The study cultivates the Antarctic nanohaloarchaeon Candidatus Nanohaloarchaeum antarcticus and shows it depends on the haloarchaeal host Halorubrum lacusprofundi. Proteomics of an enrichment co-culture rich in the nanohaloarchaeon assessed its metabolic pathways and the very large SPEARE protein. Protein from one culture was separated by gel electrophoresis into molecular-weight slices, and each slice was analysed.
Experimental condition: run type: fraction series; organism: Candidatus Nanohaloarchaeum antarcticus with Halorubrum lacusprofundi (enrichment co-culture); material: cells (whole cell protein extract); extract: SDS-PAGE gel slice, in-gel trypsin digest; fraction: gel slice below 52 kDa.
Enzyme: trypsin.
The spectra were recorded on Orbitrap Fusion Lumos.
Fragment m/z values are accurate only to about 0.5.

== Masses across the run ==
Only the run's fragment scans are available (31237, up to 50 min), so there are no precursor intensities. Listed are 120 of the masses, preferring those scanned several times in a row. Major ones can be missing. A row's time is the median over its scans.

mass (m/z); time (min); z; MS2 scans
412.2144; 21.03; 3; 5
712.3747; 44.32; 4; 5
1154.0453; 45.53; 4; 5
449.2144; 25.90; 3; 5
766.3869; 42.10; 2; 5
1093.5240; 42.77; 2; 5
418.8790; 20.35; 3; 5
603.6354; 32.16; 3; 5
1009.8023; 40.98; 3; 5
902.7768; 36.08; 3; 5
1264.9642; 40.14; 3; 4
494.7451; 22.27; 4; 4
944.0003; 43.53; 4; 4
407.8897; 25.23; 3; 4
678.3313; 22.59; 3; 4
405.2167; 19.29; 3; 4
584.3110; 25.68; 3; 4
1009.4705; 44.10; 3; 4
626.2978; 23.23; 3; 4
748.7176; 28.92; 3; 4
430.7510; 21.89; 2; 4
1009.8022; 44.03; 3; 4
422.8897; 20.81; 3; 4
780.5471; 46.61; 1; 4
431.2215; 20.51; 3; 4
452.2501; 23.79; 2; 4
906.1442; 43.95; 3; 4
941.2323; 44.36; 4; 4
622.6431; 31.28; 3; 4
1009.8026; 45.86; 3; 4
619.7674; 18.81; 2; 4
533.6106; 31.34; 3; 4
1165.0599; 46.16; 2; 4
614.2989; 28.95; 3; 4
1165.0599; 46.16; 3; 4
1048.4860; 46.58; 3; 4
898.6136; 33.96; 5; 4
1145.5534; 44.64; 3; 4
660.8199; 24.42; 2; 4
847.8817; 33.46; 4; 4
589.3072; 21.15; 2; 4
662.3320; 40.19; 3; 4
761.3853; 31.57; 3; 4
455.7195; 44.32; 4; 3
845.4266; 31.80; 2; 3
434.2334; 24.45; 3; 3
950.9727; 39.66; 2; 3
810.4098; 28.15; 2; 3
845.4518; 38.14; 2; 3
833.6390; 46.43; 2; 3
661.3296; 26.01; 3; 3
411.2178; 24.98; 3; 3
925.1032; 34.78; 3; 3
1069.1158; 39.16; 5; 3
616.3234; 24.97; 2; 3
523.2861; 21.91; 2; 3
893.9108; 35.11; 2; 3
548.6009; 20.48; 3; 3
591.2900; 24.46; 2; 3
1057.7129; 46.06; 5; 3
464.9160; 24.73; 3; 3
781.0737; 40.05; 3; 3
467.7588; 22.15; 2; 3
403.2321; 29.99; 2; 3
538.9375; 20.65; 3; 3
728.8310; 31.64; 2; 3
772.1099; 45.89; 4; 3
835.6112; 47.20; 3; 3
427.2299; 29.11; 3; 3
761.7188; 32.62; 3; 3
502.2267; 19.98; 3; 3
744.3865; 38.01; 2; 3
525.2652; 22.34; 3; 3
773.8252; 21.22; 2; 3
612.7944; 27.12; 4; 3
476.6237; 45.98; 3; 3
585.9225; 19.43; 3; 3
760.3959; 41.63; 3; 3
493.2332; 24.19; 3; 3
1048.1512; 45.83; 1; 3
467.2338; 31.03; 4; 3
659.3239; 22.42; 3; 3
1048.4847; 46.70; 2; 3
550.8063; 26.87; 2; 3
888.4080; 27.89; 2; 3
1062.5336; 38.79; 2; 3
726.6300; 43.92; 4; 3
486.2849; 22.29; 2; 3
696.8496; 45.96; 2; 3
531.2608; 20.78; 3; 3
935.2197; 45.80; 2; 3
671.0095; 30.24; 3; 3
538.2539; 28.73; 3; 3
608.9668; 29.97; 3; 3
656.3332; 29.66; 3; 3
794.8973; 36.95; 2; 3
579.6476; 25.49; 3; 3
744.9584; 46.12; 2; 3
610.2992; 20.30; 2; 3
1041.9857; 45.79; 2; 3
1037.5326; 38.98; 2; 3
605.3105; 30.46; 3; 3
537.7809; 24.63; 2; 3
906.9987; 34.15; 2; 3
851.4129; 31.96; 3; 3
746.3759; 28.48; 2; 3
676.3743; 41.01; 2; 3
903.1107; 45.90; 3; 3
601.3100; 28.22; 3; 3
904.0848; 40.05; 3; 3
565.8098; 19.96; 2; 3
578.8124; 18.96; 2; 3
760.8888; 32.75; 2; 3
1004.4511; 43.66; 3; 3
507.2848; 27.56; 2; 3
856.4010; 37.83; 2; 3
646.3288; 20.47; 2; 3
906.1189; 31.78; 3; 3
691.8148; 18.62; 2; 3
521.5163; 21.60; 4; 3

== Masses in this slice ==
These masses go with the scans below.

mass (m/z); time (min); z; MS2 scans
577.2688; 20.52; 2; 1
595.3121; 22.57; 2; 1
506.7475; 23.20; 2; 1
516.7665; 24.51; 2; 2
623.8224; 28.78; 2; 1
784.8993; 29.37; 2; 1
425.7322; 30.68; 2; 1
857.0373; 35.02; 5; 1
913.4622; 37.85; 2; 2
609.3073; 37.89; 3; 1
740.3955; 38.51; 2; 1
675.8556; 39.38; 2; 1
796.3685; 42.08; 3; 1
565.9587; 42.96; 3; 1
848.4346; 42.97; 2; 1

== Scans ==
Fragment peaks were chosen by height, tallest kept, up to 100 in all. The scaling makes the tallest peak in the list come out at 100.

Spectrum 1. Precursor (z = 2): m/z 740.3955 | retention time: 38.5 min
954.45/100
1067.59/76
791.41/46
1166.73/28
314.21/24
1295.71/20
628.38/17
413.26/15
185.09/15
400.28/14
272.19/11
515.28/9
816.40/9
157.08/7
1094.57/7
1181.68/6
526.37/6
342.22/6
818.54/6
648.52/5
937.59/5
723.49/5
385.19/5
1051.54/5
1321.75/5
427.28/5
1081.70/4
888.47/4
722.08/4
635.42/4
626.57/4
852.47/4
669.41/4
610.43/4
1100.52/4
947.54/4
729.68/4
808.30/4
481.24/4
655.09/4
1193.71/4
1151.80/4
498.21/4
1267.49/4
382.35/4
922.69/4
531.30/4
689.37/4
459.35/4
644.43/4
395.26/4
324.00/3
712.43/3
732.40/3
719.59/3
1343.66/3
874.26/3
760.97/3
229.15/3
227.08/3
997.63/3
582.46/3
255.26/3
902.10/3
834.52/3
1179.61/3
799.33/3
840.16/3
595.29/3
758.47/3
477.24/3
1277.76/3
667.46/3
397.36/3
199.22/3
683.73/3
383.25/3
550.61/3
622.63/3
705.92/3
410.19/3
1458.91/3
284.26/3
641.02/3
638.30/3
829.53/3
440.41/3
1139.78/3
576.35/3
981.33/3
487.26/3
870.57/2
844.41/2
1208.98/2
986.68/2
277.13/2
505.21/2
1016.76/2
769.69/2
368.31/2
Explained peaks: y2 +PR (272.19), y3 +Q (400.28), y4 +D (515.28), y5 +L (628.38), y6 +Y (791.41), y7 +Y (954.45), y8 +L (1067.59), y9 +V (1166.73), y10 +E (1295.71), b2 +AL (185.09), b3 +E (314.21), b4 +V (413.26), b5 +L (526.37), b6 +Y (689.37), b7 +Y (852.47), y2-NH3 (255.26), y3-H2O (382.35), y5-H2O (610.43), b4-H2O (395.26), b7-H2O (834.52), b8-H2O (947.54), a4 (385.19)
Matches:
  ALEVLYYLDQPR	99%

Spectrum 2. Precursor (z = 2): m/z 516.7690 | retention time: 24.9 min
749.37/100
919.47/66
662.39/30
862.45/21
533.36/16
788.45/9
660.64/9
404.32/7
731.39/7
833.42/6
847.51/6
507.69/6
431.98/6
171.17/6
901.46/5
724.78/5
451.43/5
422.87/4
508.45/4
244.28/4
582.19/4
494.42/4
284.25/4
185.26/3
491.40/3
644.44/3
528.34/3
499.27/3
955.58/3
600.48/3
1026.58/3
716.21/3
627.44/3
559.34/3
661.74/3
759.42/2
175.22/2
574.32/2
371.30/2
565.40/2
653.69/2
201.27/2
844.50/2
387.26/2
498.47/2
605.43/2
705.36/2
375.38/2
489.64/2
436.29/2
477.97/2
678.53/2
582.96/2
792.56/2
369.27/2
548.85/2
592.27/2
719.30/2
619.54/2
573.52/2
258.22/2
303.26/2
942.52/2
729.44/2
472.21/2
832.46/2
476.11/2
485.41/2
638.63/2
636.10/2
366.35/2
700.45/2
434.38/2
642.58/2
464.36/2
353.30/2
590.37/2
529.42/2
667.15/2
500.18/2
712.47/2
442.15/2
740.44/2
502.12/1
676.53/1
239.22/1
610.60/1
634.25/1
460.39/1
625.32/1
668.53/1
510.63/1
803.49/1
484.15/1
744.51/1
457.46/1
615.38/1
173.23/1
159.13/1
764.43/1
Explained peaks: y1 +R (175.22), y3 +TQ (404.32), y4 +E (533.36), y5 +E (662.39), y6 +S (749.37), y7 +L (862.45), y8 +G (919.47), b2 +LG (171.17), b3 +L (284.25), b4 +S (371.30), y3-NH3 (387.26), y5-H2O (644.44), y6-H2O (731.39), y7-H2O (844.50), y8-H2O (901.46)
Matches:
  LGLSEETQR	99%

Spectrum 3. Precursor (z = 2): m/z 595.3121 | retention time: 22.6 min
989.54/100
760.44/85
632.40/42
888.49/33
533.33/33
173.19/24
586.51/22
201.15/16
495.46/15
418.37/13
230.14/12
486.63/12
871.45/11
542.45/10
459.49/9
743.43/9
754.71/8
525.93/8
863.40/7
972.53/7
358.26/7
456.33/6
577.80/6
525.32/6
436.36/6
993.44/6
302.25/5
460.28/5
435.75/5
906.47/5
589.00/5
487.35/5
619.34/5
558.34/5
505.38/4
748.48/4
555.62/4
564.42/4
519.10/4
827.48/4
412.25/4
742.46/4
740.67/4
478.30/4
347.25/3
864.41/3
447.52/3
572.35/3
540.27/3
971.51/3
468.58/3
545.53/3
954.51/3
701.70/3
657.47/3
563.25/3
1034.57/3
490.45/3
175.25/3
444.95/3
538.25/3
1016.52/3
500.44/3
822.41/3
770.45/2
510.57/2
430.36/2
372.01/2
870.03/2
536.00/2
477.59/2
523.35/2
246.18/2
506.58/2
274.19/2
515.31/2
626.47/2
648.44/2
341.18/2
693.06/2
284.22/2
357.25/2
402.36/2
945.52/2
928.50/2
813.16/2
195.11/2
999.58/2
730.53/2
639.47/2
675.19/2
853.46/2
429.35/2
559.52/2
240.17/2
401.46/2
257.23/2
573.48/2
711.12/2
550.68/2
Explained peaks: y1 +R (175.25), y2 +A (246.18), y3 +T (347.25), y4 +A (418.37), y5 +D (533.33), y6 +V (632.40), y7 +Q (760.44), y8 +Q (888.49), y9 +T (989.54), y9^2 (495.46), b2 +TV (201.15), b3 +T (302.25), b4 +Q (430.36), b5 +Q (558.34), b6 +V (657.47), y5-H2O (515.31), y7-H2O (742.46), y7-NH3 (743.43), y8-NH3 (871.45), y9-H2O (971.51), y9-NH3 (972.53), b3-H2O (284.22), b4-H2O (412.25), b5-H2O (540.27), a2 (173.19), a3 (274.19), a4 (402.36), p-H2O^2 (586.51), b5 M+1 (559.52)
Matches:
  TVTQQVDATAR	99%

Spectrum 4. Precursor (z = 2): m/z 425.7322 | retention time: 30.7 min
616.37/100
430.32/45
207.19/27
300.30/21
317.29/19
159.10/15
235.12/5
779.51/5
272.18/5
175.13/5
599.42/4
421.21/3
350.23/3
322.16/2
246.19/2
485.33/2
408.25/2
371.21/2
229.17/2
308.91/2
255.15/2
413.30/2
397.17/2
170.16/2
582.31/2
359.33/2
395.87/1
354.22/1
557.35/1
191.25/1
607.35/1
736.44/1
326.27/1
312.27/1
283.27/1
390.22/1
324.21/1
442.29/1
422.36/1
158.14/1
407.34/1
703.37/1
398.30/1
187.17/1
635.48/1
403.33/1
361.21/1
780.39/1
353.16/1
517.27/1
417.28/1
Explained peaks: y1 +R (175.13), y2 +A (246.19), y3 +A (317.29), y4 +L (430.32), y5 +W (616.37), y6 +Y (779.51), b2 +AY (235.12), b3 +W (421.21), y5-NH3 (599.42), a2 (207.19), y3-NH3 or y5-NH3^2 (300.30), Imm-W (159.10), y6 M+1 (780.39)
Matches:
  AYWLAAR	99%

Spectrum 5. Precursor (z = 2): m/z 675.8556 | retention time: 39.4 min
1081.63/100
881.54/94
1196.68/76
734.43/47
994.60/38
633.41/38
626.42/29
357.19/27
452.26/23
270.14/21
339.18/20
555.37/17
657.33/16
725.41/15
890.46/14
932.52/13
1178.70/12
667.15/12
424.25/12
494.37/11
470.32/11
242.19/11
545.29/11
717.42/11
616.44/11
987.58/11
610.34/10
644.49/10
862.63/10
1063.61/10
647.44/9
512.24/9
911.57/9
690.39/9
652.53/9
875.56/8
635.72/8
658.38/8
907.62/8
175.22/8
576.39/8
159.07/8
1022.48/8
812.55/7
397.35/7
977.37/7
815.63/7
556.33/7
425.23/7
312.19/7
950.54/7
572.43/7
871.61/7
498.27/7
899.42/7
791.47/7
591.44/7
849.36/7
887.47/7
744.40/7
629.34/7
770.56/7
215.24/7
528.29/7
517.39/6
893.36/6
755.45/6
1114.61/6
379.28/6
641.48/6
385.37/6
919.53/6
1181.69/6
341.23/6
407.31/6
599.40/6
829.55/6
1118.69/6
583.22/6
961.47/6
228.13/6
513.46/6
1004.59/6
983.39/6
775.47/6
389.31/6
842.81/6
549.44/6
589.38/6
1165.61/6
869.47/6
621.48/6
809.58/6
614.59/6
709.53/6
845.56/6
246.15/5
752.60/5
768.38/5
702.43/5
Explained peaks: y1 +R (175.22), y3 +TL (389.31), y5 +PF (633.41), y6 +T (734.43), y7 +F (881.54), y8 +L (994.60), y9 +S (1081.63), y10 +D (1196.68), b2 +(cam)-PD (270.14), b3 +S (357.19), b4 +L (470.32), y5-NH3 (616.44), y6-NH3 (717.42), y10-H2O (1178.70), b3-H2O (339.18), b4-H2O (452.26), a2 (242.19), a5 (589.38), a6 (690.39), b9 or y9-H2O (1063.61), p-H2O^2 (667.15)
Matches:
  (cam)-PDSLFTPFTLR	75%
  PD(cam)SLFTPFTLR	5%

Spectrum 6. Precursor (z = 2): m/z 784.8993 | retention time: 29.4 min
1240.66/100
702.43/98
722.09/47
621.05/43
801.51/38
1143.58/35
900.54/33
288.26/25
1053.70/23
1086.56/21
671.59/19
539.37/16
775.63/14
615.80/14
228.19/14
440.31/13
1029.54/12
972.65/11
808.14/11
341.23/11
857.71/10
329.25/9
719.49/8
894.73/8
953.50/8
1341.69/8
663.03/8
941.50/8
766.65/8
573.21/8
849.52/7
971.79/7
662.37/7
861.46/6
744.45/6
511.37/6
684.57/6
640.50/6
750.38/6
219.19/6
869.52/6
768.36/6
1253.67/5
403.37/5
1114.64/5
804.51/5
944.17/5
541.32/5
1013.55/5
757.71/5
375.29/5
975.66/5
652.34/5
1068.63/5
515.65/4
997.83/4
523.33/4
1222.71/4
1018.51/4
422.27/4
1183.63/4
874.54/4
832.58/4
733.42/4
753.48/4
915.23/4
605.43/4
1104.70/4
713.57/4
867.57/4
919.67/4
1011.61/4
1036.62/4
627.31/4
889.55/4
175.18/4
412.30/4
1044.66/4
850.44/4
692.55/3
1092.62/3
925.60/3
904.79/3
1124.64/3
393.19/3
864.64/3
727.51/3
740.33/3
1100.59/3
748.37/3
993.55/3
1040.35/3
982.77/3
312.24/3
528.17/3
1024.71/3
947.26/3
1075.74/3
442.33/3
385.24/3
Explained peaks: y1 +R (175.18), y2 +I (288.26), y3 +D (403.37), y5 +SD (605.43), y6 +P (702.43), y7 +V (801.51), y8 +V (900.54), y9 +E (1029.54), y10 +G (1086.56), y11 +G (1143.58), y12 +P (1240.66), y12^2 (621.05), y13 +T (1341.69), y13^2 (671.59), b2 +LN (228.19), b3 +T (329.25), b8 (768.36), b9 +V (867.57), y3-H2O (385.24), y9-H2O (1011.61), y10-H2O (1068.63), y12-H2O (1222.71), y14-H2O^2 (719.49), b3-NH3 (312.24), b6-NH3 (523.33), b7-NH3 (652.34), b8-H2O (750.38), b9-H2O (849.52), a13 (1253.67)
Matches:
  LNTPGGEVVPSDDIR	99%

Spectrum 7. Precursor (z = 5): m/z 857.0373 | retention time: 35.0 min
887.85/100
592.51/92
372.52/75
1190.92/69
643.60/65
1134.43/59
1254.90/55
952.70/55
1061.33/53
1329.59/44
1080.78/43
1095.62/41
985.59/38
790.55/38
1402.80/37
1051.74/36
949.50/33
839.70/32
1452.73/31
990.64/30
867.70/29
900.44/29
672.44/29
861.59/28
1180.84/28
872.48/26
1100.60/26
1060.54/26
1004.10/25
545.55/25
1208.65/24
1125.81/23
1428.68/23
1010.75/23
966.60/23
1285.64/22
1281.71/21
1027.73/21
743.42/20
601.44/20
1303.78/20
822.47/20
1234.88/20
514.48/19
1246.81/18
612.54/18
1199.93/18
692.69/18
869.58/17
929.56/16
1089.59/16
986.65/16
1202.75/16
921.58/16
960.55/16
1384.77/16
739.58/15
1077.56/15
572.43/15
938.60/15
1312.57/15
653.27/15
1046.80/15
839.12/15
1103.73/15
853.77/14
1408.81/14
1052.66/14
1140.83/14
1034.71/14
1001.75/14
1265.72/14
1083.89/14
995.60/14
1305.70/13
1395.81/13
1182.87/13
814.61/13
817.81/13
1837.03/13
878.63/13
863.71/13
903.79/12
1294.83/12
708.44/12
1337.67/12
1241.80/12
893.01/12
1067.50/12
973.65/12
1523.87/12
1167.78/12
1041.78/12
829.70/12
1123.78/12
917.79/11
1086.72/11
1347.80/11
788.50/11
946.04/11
Explained peaks: y6 (572.43), y8 +EI (814.61), y9 +D (929.56), y11 +HG (1123.78), y13 +AS (1281.71), y16^2 +NAL (790.55), y17^2 +P (839.12), y18^2 +P (887.85), b5 (601.44), b6 +A (672.44), b7 +A (743.42), b8 +E (872.48), b9 +L (985.59), b10 +D (1100.60), b12 +ND (1329.59), b13 +V (1428.68), b18^2 (1004.10), b19^2 +L (1060.54), b20^2 +F (1134.43), b21^2 +L (1190.92), b22^2 +K (1254.90), b25^2 +PPN (1408.81), b33^3 (1199.93), y4 or b7^2 (372.52), b12-NH3 or y25-H2O^2 (1312.57), p-H2O^5 (853.77)
Matches:
  NYADHAAELDNDVPDRPLLFLKPPNALASHGDEITVPAGK	99%

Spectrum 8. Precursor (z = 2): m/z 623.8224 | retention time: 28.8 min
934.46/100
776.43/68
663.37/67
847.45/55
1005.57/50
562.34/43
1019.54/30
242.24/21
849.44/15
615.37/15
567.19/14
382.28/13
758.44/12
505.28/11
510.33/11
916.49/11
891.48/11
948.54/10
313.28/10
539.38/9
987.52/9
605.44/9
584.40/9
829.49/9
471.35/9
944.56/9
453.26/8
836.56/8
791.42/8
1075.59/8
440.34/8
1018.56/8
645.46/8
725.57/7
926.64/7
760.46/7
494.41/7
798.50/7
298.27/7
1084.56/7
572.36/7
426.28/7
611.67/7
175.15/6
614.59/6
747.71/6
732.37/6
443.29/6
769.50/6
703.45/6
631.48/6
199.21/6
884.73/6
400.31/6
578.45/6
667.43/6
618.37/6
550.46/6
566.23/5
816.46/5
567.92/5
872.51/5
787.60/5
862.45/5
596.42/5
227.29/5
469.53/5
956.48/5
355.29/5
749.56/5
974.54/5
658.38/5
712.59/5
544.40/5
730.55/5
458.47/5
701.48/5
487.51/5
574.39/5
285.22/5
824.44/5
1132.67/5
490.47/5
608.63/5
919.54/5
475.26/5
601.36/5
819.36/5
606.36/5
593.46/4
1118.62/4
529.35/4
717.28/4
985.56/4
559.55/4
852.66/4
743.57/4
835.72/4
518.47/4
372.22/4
Explained peaks: y1 +R (175.15), y5 (505.28), y6 +G (562.34), y7 +T (663.37), y8 +L (776.43), y9 +A (847.45), y10 +S (934.46), y11 +A (1005.57), y12 +L (1118.62), b3 +GAL (242.24), b4 +A (313.28), b5 +S (400.31), b6 +A (471.35), b7 +L (584.40), y6-H2O (544.40), y8-H2O (758.44), y9-H2O (829.49), y10-H2O (916.49), y11-H2O (987.52), b5-H2O (382.28), b6-H2O (453.26), b8-H2O (667.43), a4 (285.22), a6 (443.29), a11 (872.51)
Matches:
  GALASALTGGTGDR	99%

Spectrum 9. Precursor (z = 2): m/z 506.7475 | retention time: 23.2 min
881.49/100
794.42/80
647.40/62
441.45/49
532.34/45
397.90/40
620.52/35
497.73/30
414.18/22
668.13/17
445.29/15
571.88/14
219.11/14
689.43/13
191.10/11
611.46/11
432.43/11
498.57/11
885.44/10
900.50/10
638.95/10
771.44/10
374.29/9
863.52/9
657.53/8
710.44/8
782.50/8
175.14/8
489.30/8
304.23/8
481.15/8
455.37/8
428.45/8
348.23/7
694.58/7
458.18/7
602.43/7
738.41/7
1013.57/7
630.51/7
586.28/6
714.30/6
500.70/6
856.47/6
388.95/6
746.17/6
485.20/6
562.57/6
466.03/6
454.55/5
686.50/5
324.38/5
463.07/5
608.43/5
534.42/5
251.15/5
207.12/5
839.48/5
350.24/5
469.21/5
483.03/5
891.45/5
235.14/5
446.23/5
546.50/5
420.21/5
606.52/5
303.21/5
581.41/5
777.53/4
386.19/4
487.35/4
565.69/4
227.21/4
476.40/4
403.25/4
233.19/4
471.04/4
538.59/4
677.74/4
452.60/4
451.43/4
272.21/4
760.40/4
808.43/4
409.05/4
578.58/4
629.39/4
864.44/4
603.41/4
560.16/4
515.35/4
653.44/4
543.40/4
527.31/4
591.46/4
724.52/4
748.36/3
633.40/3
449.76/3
Explained peaks: y1 +R (175.14), y2 +K (303.21), y3 +A (374.29), y4 +A (445.29), y5 +S (532.34), y6 +D (647.40), y7 +F (794.42), y7^2 (397.90), y8 +S (881.49), y8^2 (441.45), b2 +MS (219.11), b4 +FD (481.15), b7 +SAA (710.44), y5-NH3 (515.35), y6-H2O (629.39), y8-H2O (863.52), y8-H2O^2 (432.43), b3-H2O (348.23), a2 (191.10), p-H2O^2 (497.73), y4 M+1 (446.23)
Matches:
  MSFDSAAKR	99%

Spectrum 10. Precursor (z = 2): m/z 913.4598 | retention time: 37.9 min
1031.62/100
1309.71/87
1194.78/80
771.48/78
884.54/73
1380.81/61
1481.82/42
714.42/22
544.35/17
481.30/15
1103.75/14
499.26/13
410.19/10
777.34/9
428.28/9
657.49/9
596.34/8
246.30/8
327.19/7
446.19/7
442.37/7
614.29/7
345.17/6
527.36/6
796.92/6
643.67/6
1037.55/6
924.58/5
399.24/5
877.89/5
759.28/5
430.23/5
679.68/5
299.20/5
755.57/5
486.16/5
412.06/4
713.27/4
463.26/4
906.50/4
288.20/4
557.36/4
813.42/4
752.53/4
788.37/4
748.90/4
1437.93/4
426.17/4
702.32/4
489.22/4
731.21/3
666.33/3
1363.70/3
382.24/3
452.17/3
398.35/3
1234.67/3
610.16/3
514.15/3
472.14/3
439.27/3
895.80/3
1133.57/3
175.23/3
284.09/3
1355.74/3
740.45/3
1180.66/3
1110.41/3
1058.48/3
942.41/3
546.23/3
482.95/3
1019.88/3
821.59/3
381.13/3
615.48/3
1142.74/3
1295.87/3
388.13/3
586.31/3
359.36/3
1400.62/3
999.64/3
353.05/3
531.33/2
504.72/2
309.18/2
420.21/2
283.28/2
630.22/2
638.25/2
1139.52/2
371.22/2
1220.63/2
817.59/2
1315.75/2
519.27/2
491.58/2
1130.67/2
Explained peaks: y1 +R (175.23), y2 +A (246.30), y3 +I (359.36), y4 +A (430.23), y5 +N (544.35), y6 +I (657.49), y7 +G (714.42), y8 +G (771.48), y9 +L (884.54), y10 +F (1031.62), y11 +Y (1194.78), y12 +D (1309.71), y13 +A (1380.81), y14 +T (1481.82), b3 +ESQ (345.17), b4 +T (446.19), b8 (942.41), y5-NH3 (527.36), y13-NH3 (1363.70), b3-H2O (327.19), b4-H2O (428.28), b5-H2O (499.26), b6-H2O (614.29), b7-H2O (777.34), b9-H2O (1037.55), a5 (489.22), b6-H2O M+1 (615.48)
Matches:
  ESQTADYFLGGINAIAR	99%

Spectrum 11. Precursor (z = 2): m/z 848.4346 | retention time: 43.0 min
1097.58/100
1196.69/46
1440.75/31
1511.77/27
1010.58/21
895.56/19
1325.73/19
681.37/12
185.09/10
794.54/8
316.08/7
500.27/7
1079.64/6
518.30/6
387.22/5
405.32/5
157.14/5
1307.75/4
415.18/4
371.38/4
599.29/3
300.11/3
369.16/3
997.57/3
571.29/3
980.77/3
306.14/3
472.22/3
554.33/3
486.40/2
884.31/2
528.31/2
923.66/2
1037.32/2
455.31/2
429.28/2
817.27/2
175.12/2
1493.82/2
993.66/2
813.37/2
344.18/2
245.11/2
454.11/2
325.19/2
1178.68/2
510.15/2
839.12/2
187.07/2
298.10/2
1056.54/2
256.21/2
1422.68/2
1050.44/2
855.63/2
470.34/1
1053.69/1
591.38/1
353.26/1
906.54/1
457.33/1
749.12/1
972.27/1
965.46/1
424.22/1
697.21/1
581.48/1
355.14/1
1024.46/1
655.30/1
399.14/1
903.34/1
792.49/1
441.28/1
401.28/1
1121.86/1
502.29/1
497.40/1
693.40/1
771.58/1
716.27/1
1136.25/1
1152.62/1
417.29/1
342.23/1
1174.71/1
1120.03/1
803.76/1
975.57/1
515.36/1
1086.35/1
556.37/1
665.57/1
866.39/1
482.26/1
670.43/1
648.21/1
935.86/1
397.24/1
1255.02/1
Explained peaks: y1 +R (175.12), y2 +M (306.14), y3 +V (405.32), y4 +L (518.30), y5 +Y (681.37), y6 +L (794.54), y7 +T (895.56), y8 +D (1010.58), y9 +S (1097.58), y10 +V (1196.69), y11 +E (1325.73), y12 +D (1440.75), y13 +A (1511.77), b2 +AL (185.09), b4 +AD (371.38), b5 +E (500.27), b6 +V (599.29), y3-H2O (387.22), y9-H2O (1079.64), y11-H2O (1307.75), b9-H2O (884.31), b10-H2O (997.57), a5 (472.22), a6 (571.29)
Matches:
  ALADEVSDTLYLVMR	99%

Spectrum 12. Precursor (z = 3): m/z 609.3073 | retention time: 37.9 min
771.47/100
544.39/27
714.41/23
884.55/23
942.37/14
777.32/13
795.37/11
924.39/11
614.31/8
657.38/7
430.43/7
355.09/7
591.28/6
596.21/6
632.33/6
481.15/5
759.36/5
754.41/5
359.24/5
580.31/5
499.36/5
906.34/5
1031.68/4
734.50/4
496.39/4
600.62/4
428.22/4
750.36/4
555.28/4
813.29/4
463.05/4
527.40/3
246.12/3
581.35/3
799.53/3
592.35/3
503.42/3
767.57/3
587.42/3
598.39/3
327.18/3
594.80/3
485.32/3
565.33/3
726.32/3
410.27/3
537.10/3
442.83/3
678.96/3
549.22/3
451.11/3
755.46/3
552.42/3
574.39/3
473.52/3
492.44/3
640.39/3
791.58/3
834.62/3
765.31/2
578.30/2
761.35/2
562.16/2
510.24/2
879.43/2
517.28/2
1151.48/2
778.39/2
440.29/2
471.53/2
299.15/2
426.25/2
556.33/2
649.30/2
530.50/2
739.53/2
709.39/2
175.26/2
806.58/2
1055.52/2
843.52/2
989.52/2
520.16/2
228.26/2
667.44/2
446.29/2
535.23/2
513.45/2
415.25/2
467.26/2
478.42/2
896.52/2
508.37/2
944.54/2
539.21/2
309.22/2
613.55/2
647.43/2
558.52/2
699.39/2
Same neutral mass as scan 10, in a different charge state and at about the same time. The peaks in common include that scan's y2, y3, y5, y6, y7, y8, y9 and y10.
Explained peaks: y2 +AR (246.12), y3 +I (359.24), y5 +NA (544.39), y6 +I (657.38), y7 +G (714.41), y8 +G (771.47), y9 +L (884.55), y9^2 (442.83), y10 +F (1031.68), b4 (446.29), b5 +A (517.28), b6 +D (632.33), b7 +Y (795.37), b8 +F (942.37), b9 +L (1055.52), b3-H2O (327.18), b4-H2O (428.22), b7-H2O (777.32), b8-H2O (924.39)
Matches:
  ESQTADYFLGGINAIAR	99%

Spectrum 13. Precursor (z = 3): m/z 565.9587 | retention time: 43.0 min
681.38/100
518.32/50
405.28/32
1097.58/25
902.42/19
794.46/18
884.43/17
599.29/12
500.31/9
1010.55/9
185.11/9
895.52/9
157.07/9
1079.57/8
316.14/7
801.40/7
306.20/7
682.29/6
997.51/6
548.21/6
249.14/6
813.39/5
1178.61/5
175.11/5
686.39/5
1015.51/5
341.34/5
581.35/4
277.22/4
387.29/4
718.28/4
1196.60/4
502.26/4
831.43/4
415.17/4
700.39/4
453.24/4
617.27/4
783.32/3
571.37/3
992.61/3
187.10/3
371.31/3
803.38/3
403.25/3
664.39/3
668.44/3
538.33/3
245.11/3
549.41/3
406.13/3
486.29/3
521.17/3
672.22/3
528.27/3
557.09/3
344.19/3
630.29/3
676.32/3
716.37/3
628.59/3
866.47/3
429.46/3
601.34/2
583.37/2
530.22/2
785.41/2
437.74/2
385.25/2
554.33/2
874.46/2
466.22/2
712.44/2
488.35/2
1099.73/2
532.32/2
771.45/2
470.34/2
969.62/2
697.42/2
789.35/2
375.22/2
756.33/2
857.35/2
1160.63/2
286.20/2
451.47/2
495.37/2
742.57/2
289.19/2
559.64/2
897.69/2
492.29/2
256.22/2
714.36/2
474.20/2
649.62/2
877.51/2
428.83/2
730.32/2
Same neutral mass as scan 11, at another charge and at about the same time. The peaks in common include that scan's y3, y4, y5, y6, y7, y8, y9 and y10.
Explained peaks: y1 +R (175.11), y2 +M (306.20), y3 +V (405.28), y4 +L (518.32), y5 +Y (681.38), y6 +L (794.46), y7 +T (895.52), y8 +D (1010.55), y9 +S (1097.58), y10 +V (1196.60), b2 +AL (185.11), b3 +A (256.22), b6 +DEV (599.29), b7 +S (686.39), b8 +D (801.40), b9 +T (902.42), b10 +L (1015.51), b11 +Y (1178.61), y2-NH3 (289.19), y5-NH3 (664.39), y9-H2O (1079.57), b9-H2O (884.43), b10-H2O (997.51), a2 or y1-H2O (157.07), b5 or y4-H2O (500.31), y3 M+1 (406.13), y5 M+1 (682.29)
Matches:
  ALADEVSDTLYLVMR	99%

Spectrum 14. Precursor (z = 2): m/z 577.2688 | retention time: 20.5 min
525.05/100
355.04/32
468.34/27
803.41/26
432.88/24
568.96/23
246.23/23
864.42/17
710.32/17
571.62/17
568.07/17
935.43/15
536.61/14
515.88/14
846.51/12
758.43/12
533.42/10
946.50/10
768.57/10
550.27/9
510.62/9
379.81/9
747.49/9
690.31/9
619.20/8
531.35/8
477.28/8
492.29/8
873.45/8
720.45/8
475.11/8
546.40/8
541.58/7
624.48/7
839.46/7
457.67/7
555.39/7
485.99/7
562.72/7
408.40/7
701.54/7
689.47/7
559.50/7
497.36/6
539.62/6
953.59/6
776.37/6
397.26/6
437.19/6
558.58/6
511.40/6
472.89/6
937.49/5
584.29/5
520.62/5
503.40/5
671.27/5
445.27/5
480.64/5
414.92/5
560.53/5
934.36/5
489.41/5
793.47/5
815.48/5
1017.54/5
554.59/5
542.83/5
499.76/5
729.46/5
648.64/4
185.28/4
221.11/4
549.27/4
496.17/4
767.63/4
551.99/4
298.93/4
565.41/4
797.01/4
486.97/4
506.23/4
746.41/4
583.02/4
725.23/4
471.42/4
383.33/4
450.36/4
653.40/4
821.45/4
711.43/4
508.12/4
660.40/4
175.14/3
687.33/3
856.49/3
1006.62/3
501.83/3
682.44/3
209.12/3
Explained peaks: no ion series assigned
Matches: no confident match

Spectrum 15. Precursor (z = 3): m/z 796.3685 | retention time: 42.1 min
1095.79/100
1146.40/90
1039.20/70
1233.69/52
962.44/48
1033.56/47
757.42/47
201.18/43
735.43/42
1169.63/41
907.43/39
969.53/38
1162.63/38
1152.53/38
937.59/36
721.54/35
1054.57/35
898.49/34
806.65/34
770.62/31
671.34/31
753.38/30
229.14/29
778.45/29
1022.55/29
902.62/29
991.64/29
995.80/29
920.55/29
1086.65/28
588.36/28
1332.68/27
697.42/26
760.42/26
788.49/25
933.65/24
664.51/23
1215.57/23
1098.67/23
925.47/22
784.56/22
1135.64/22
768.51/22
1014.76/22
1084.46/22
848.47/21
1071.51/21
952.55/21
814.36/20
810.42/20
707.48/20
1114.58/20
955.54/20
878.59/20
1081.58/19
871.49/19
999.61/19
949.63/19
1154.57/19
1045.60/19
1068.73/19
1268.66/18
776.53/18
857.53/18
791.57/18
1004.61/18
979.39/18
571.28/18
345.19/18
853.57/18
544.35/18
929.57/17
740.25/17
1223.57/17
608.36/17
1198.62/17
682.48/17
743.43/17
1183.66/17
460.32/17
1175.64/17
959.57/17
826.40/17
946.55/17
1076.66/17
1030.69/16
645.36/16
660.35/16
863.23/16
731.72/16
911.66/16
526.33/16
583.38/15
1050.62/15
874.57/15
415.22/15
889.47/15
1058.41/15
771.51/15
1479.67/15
Explained peaks: no ion series assigned
Matches: not identified

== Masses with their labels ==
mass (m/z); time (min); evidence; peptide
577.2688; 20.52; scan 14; unlabelled
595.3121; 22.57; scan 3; TVTQQVDATAR
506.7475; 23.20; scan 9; MSFDSAAKR
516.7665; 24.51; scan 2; LGLSEETQR
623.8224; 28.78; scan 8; GALASALTGGTGDR
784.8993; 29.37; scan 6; LNTPGGEVVPSDDIR
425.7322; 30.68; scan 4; AYWLAAR
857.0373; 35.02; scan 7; NYADHAAELDNDVPDRPLLFLKPPNALASHGDEITVPAGK
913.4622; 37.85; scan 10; ESQTADYFLGGINAIAR
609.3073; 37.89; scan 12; ESQTADYFLGGINAIAR
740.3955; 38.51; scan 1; ALEVLYYLDQPR
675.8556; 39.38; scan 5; (cam)-PDSLFTPFTLR (uncertain)
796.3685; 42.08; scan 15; unlabelled
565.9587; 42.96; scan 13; ALADEVSDTLYLVMR
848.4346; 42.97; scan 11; ALADEVSDTLYLVMR